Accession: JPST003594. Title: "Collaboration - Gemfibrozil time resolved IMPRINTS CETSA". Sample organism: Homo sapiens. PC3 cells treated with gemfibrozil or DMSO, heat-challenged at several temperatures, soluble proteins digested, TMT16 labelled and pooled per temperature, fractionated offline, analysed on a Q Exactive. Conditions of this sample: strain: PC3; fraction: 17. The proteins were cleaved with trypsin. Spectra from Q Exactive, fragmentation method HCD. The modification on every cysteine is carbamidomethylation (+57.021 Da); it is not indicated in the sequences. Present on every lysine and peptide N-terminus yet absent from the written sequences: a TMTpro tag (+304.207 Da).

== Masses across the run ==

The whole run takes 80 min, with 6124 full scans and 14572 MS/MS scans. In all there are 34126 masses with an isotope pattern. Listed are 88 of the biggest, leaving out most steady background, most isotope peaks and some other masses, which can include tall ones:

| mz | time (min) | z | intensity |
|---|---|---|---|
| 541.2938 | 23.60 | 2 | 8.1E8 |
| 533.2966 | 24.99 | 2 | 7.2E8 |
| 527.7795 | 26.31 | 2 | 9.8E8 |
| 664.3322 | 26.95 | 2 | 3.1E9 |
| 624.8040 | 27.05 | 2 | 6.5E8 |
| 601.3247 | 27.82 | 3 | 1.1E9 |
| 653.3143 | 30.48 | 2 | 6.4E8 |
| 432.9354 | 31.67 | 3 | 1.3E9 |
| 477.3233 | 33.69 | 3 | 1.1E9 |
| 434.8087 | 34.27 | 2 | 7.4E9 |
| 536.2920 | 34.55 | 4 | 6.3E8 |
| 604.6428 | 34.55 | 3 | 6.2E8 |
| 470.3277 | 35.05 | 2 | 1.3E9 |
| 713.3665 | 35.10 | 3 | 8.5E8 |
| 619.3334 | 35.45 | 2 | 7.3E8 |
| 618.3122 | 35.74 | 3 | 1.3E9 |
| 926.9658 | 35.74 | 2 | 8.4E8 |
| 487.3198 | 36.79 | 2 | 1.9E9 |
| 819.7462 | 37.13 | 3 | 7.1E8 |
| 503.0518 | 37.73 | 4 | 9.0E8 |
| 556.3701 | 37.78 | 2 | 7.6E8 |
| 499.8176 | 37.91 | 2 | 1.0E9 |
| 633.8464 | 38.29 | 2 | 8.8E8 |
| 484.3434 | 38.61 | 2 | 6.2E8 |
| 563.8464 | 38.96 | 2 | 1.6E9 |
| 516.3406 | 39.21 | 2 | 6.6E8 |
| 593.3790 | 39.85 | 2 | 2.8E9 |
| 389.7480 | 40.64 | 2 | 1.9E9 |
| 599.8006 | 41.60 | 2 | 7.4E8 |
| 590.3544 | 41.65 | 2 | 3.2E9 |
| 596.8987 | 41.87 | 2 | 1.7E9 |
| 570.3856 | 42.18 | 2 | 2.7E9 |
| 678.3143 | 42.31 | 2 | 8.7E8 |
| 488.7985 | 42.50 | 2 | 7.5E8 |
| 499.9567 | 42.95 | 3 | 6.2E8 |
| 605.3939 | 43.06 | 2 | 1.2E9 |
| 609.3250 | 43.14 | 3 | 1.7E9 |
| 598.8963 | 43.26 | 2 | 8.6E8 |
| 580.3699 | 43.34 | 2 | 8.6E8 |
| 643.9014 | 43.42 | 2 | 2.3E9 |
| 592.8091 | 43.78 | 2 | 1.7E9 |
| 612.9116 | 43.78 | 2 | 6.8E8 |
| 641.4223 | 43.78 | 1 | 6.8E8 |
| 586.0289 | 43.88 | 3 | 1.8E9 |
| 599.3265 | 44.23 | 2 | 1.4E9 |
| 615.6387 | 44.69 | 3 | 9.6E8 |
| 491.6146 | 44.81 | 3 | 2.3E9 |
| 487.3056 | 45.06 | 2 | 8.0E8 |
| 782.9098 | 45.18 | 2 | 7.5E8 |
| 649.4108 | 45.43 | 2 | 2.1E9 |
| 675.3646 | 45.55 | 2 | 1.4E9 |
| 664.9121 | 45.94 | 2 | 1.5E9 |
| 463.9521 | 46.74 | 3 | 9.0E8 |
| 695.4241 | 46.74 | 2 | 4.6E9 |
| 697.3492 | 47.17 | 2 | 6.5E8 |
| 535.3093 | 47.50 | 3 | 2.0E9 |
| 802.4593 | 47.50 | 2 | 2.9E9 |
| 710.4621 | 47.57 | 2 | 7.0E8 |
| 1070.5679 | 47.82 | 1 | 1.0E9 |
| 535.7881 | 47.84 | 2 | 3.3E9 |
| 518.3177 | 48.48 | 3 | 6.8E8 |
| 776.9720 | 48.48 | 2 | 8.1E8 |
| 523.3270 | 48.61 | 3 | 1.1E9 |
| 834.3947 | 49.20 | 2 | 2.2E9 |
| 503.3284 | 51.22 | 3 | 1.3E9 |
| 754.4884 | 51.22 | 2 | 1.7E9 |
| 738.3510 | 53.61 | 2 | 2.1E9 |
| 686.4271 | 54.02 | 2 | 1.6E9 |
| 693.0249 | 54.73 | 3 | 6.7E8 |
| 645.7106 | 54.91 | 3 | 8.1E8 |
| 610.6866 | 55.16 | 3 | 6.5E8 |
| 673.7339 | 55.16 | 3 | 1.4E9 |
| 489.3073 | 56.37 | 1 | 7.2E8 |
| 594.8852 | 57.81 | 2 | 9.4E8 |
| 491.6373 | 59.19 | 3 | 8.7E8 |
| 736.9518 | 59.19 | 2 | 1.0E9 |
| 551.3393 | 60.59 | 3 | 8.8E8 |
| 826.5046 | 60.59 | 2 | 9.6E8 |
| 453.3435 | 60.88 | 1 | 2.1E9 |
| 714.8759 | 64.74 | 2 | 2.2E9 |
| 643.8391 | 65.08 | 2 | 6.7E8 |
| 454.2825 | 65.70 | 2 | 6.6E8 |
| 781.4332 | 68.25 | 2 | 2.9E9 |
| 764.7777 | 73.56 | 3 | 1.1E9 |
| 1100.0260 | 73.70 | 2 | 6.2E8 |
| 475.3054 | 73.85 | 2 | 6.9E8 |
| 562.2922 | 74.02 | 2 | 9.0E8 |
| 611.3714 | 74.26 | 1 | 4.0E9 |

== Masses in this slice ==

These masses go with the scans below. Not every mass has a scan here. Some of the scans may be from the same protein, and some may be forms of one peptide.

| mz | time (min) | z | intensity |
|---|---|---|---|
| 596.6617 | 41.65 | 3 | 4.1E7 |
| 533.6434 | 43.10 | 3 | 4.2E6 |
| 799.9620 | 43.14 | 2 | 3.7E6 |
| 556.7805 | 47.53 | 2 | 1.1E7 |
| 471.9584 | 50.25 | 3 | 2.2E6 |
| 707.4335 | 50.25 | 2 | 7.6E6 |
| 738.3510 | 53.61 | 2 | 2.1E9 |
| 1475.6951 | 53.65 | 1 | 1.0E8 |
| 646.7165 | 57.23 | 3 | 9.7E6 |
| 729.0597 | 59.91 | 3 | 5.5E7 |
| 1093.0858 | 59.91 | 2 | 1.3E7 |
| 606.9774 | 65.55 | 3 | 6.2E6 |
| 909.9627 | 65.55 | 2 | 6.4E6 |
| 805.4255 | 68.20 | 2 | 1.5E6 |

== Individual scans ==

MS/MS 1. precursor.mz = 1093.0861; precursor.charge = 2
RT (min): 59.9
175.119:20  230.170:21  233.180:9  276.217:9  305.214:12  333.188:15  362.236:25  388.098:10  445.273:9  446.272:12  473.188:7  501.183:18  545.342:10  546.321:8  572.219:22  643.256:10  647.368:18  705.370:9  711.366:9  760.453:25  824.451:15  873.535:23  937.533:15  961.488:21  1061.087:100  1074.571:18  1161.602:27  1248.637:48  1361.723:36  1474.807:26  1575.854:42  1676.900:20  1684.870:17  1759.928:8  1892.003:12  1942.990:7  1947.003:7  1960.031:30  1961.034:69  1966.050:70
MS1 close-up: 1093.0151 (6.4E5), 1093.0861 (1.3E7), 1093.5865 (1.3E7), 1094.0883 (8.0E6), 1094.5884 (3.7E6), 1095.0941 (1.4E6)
Peaks accounted for:
y1 +R	175.119
y3 +AS	333.188
y4 +I	446.272
y5 +V	545.342
y6 +C	705.370
y9 +GAQ	961.488
y10 +L	1074.571
y11 +S	1161.602
y12 +S	1248.637
y13 +L	1361.723
y14 +L	1474.807
y15 +T	1575.854
y16 +T	1676.900
b1 +G	362.236
b4 +M(ox)TT	711.366
b5 +L	824.451
b6 +L	937.533
y17-CH4SO	1759.928
b2-CH4SO	445.273
b3-CH4SO	546.321
b4-CH4SO	647.368
b5-CH4SO	760.453
b6-CH4SO	873.535
parent-CH4SO²⁺	1061.087
whole tag	305.214
Assignment: GM(ox)TTLLSSLGAQCVIASR
ID confidence: very high, 99%
Runners-up: -
Protein: 2,4-dienoyl-CoA reductase [(3E)-enoyl-CoA-producing], mitochondrial (DECR1, Q16698)

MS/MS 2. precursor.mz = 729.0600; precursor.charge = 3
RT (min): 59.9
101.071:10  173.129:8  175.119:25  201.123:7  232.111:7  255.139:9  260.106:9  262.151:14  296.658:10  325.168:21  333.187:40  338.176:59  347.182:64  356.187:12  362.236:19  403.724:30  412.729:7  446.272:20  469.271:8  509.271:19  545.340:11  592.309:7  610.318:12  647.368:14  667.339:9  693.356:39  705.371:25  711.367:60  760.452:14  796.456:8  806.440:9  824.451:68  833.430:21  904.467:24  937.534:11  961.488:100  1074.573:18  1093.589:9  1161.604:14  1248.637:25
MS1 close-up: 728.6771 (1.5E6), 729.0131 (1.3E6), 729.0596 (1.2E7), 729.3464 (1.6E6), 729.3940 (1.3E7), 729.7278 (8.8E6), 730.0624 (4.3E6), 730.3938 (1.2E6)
Same neutral mass as scan 1, in a different charge state and at about the same time. Recurring here: that scan's y3, y4, y5, y6, y9, y10, y11 and y12.
Peaks accounted for:
y1 +R	175.119
y2 +S	262.151
y3 +A	333.187
y4 +I	446.272
y5 +V	545.340
y6 +C	705.371
y7 +Q	833.430
y8 +A	904.467
y9 +G	961.488
y10 +L	1074.573
y11 +S	1161.604
y12 +S	1248.637
b1 +G	362.236
b2 +M(ox)	509.271
b3 +T	610.318
b4 +T	711.367
b5 +L	824.451
b6 +L	937.534
b3-H2O	592.309
b4-CH4SO	647.368
b4-H2O	693.356
b5-CH4SO	760.452
b5-H2O	806.440
b8-H2O	1093.589
a5	796.456
internal LS-CO	173.129
internal LS	201.123
internal CV-CO	232.111
internal CV	260.106
immonium Q	101.071
Assignment: GM(ox)TTLLSSLGAQCVIASR
ID confidence: very high, 99%
Runners-up: -
Protein: 2,4-dienoyl-CoA reductase [(3E)-enoyl-CoA-producing], mitochondrial (DECR1, Q16698)

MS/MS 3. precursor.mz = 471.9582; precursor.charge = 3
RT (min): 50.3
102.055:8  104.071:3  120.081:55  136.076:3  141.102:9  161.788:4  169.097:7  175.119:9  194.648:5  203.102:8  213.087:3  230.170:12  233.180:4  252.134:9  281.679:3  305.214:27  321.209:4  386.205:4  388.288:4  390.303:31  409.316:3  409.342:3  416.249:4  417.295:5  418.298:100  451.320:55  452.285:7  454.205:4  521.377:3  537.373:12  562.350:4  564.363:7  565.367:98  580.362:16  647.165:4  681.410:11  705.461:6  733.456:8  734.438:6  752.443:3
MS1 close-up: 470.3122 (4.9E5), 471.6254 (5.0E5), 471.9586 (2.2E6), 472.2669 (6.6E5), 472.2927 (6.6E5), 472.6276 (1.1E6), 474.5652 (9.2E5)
Peaks accounted for:
y1 +K	451.320
y2 +E	580.362
y3 +T	681.410
y4 +A	752.443
b1 +I	418.298
b2 +F	565.367
b4 +PA	733.456
y2-H2O	562.350
y2-H2O²⁺	281.679
y4-H2O	734.438
y5-H2O²⁺	416.249
a1	390.303
a2	537.373
a4	705.461
internal PA-CO	141.102
internal PA	169.097
immonium E	102.055
immonium F	120.081
whole tag	305.214
Assignment: IFPATEK
ID confidence: very high, 99%
Runners-up: -
Protein: Calcium-binding and coiled-coil domain-containing protein 2 (CALCOCO2, Q13137)

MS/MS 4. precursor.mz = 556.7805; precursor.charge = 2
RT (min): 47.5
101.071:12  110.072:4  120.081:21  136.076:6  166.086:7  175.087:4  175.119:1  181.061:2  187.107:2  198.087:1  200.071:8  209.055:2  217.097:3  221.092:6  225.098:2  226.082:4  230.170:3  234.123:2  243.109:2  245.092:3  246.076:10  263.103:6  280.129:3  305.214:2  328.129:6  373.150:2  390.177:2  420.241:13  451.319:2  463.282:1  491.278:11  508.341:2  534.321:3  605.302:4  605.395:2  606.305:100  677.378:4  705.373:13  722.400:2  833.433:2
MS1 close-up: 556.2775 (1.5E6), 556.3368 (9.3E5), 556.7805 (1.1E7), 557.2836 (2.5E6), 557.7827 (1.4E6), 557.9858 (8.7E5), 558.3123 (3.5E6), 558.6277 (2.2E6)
Peaks accounted for:
y1 +F	166.086
y2 +N	280.129
b1 +D	420.241
b2 +A	491.278
b3 +D	606.305
b4 +V	705.373
b5 +Q	833.433
y2-NH3	263.103
y3-H2O	390.177
a2	463.282
a4	677.378
internal QN	243.109
immonium Q	101.071
immonium F	120.081
whole tag	305.214
Assignment: DADVQNF
ID confidence: very high, 99%
Runners-up: -
Protein: Enoyl-CoA delta isomerase 1, mitochondrial (ECI1, P42126)

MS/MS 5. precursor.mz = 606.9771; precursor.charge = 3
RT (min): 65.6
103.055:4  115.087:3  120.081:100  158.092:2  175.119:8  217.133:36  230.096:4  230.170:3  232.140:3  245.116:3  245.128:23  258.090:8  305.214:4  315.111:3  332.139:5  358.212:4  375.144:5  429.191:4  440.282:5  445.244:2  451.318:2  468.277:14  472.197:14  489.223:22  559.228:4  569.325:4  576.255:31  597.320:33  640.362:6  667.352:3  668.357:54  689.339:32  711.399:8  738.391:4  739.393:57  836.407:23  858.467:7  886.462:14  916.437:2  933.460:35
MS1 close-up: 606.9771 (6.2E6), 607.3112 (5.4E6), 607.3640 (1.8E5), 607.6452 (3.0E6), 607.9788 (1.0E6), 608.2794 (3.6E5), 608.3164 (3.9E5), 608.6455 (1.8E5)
Peaks accounted for:
y1 +R	175.119
y2 +G	232.140
y4 +PC	489.223
y4²⁺	245.116
y5 +S	576.255
y6 +L	689.339
y7 +F	836.407
y8 +P	933.460
b1 +Y	468.277
b2 +E	597.320
b3 +A	668.357
b4 +A	739.393
b5 +F	886.462
y1-NH3	158.092
y3-NH3	375.144
y4-NH3	472.197
y5-NH3	559.228
y8-NH3	916.437
a1	440.282
a2	569.325
a3	640.362
a4	711.399
a5	858.467
internal FP-CO	217.133
internal PC-CO	230.096
internal FP	245.128
internal PC	258.090
internal PCG	315.111
internal PFL	358.212
internal PFLS	445.244
immonium F	120.081
whole tag	305.214
Assignment: YEAAFPFLSPCGR
ID confidence: very high, 99%
Runners-up: -
Protein: UPF0598 protein C8orf82 (C8orf82, Q6P1X6)

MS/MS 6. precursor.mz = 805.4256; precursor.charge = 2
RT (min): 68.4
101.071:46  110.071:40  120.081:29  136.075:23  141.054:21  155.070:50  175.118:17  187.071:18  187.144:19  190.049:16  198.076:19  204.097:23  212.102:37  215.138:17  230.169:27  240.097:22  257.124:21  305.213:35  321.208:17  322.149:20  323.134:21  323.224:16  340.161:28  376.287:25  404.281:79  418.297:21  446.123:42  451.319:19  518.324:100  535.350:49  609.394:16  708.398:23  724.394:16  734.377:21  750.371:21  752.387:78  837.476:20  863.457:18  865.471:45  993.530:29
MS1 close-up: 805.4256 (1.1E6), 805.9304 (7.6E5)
Peaks accounted for: nothing assigned
Assignment: no peptide assigned

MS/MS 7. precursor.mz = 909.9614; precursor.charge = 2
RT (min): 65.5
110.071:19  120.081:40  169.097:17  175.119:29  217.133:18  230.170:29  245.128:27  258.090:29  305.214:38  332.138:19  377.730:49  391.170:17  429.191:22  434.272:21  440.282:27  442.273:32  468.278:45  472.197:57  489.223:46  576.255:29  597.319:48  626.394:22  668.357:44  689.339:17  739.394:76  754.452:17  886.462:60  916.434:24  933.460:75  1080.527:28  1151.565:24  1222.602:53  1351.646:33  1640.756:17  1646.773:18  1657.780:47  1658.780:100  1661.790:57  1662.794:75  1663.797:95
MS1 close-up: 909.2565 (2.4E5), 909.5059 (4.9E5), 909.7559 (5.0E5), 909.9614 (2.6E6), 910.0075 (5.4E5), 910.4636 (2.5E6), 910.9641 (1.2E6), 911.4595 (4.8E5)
The same neutral mass as scan 5, at another charge and at about the same time. Shared peaks include scan 5's b3, b4, b5, y1, y4, y5, y6 and y8.
Peaks accounted for:
y1 +R	175.119
y4 +PCG	489.223
y5 +S	576.255
y6 +L	689.339
y8 +PF	933.460
y9 +F	1080.527
y10 +A	1151.565
y11 +A	1222.602
y12 +E	1351.646
b1 +Y	468.278
b2 +E	597.319
b3 +A	668.357
b4 +A	739.394
b5 +F	886.462
y4-NH3	472.197
y8-NH3	916.434
a1	440.282
internal FP-CO	217.133
internal FP	245.128
internal PC	258.090
immonium F	120.081
whole tag	305.214
Assignment: YEAAFPFLSPCGR
ID confidence: very high, 99%
Runners-up: -
Protein: UPF0598 protein C8orf82 (C8orf82, Q6P1X6)

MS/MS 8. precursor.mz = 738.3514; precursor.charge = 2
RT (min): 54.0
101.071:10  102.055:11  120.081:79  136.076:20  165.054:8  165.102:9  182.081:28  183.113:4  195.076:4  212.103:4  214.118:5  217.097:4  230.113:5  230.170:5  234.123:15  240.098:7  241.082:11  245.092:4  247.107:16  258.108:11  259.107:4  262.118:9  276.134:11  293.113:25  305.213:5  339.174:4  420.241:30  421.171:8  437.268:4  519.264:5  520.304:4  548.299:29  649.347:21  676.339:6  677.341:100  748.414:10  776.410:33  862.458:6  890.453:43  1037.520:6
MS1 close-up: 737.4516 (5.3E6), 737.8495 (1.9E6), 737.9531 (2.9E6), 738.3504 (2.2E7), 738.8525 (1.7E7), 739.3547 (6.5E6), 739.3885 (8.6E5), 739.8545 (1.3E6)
Peaks accounted for:
y1 +Y	182.081
b1 +D	420.241
b2 +Q	548.299
b3 +E	677.341
b4 +V	776.410
b5 +N	890.453
b6 +F	1037.520
y2-H2O	293.113
y3-H2O	421.171
a2	520.304
a3	649.347
a4	748.414
a5	862.458
internal VN	214.118
internal QE-CO	230.113
internal NF-CO	234.123
internal QE-H2O	240.098
internal QE	258.108
internal NF	262.118
internal FQ	276.134
immonium Q	101.071
immonium E	102.055
immonium F	120.081
immonium Y	136.076
whole tag	305.213
Assignment: DQEVNFQEY
ID confidence: very high, 99%
Runners-up: -
Protein: Protein S100-A6 (S100A6, P06703)

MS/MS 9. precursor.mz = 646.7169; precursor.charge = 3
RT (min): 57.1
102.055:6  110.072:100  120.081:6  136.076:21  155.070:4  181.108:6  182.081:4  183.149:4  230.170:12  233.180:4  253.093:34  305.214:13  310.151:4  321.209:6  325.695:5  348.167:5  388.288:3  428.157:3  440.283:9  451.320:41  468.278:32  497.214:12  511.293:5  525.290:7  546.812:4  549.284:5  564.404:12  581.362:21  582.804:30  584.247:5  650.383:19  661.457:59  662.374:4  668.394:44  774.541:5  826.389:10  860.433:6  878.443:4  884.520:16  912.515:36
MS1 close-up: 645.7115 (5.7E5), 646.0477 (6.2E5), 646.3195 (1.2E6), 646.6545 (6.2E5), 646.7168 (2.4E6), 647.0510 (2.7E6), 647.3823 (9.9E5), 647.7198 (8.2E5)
Peaks accounted for:
y1 +K	451.320
y2 +L	564.404
y3 +P	661.457
y4 +I	774.541
b1 +Y	468.278
b2 +I	581.362
b3 +S	668.394
b5 +PF	912.515
b6²⁺ +H	525.290
b7²⁺ +D	582.804
b3-H2O	650.383
a1	440.283
a5	884.520
internal HD	253.093
internal PFHD	497.214
immonium H	110.072
immonium F	120.081
immonium Y	136.076
whole tag	305.214
Assignment: YISPFHDIPLK
ID confidence: very high, 99%
Runners-up: -
Protein: Inorganic pyrophosphatase 2, mitochondrial (PPA2, Q9H2U2)

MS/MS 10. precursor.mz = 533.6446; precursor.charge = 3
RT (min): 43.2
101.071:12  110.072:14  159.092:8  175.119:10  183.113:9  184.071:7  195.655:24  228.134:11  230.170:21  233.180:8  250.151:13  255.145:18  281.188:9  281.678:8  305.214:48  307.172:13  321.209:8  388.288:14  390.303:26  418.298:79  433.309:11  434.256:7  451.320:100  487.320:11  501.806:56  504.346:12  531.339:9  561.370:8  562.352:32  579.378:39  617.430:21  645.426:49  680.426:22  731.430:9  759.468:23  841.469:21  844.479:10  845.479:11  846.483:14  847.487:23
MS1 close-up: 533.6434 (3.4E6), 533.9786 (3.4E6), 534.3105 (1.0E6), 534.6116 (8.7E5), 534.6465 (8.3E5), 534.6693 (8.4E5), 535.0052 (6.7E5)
Peaks accounted for:
y1 +K	451.320
y2 +Q	579.378
y3 +T	680.426
b1 +I	418.298
b3 +NL	645.426
b4 +N	759.468
y1-H2O	433.309
y2-H2O	561.370
y2-NH3	562.352
y2-NH3²⁺	281.678
a1	390.303
a2	504.346
a3	617.430
internal NL	228.134
immonium Q	101.071
whole tag	305.214
Assignment: INLNCTQK
ID confidence: very high, 99%
Runners-up: -
Protein: NIF3-like protein 1 (NIF3L1, Q9GZT8)

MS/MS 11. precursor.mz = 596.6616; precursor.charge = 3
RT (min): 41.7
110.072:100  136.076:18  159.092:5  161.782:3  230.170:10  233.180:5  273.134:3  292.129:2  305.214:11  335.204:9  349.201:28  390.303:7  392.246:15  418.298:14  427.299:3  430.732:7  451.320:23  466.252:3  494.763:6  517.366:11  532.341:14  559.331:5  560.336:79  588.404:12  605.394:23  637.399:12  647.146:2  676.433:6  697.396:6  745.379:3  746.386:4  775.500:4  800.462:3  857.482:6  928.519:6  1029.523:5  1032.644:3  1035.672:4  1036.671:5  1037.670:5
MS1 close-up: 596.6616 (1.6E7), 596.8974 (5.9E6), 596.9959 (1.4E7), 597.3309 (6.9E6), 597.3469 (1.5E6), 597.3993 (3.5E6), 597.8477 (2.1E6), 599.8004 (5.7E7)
Peaks accounted for:
y1 +K	451.320
y2 +W	637.399
y3 +Y	800.462
y4 +G	857.482
y5 +A	928.519
b1 +S	392.246
b3 +PA	560.336
b4 +H	697.396
b4²⁺	349.201
b5²⁺ +Y	430.732
b6²⁺ +A	466.252
b7²⁺ +G	494.763
a3	532.341
internal YAG	292.129
immonium H	110.072
immonium Y	136.076
immonium W	159.092
whole tag	305.214
Assignment: SPAHYAGYWK
ID confidence: very high, 99%
Runners-up: -
Protein: Enoyl-CoA delta isomerase 1, mitochondrial (ECI1, P42126)

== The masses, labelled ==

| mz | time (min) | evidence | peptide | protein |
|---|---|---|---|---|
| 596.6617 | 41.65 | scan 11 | SPAHYAGYWK | ECI1 |
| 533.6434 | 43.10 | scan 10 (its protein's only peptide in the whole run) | INLNCTQK | NIF3L1 (rests on one peptide) |
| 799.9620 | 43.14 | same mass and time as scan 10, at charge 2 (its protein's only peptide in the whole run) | INLNCTQK | NIF3L1 (rests on one peptide) |
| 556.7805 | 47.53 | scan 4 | DADVQNF | ECI1 |
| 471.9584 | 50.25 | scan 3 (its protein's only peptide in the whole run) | IFPATEK | CALCOCO2 (rests on one peptide) |
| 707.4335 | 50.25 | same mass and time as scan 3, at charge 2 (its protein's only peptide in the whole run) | IFPATEK | CALCOCO2 (rests on one peptide) |
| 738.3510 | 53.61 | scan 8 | DQEVNFQEY | S100A6 |
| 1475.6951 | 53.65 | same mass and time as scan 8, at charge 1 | DQEVNFQEY | S100A6 |
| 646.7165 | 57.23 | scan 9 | YISPFHDIPLK | PPA2 |
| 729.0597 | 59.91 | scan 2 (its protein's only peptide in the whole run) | GM(ox)TTLLSSLGAQCVIASR | DECR1 (rests on one peptide) |
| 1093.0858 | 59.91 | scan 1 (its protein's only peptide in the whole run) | GM(ox)TTLLSSLGAQCVIASR | DECR1 (rests on one peptide) |
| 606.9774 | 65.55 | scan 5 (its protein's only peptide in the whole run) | YEAAFPFLSPCGR | C8orf82 (rests on one peptide) |
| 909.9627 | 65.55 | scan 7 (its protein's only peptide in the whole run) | YEAAFPFLSPCGR | C8orf82 (rests on one peptide) |
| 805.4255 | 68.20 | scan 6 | unknown | - |

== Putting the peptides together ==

- Scans 4 and 11: 2 peptides of Enoyl-CoA delta isomerase 1, mitochondrial (ECI1, P42126). These scans cover residues 117-126 and 271-277 of its 302 residues.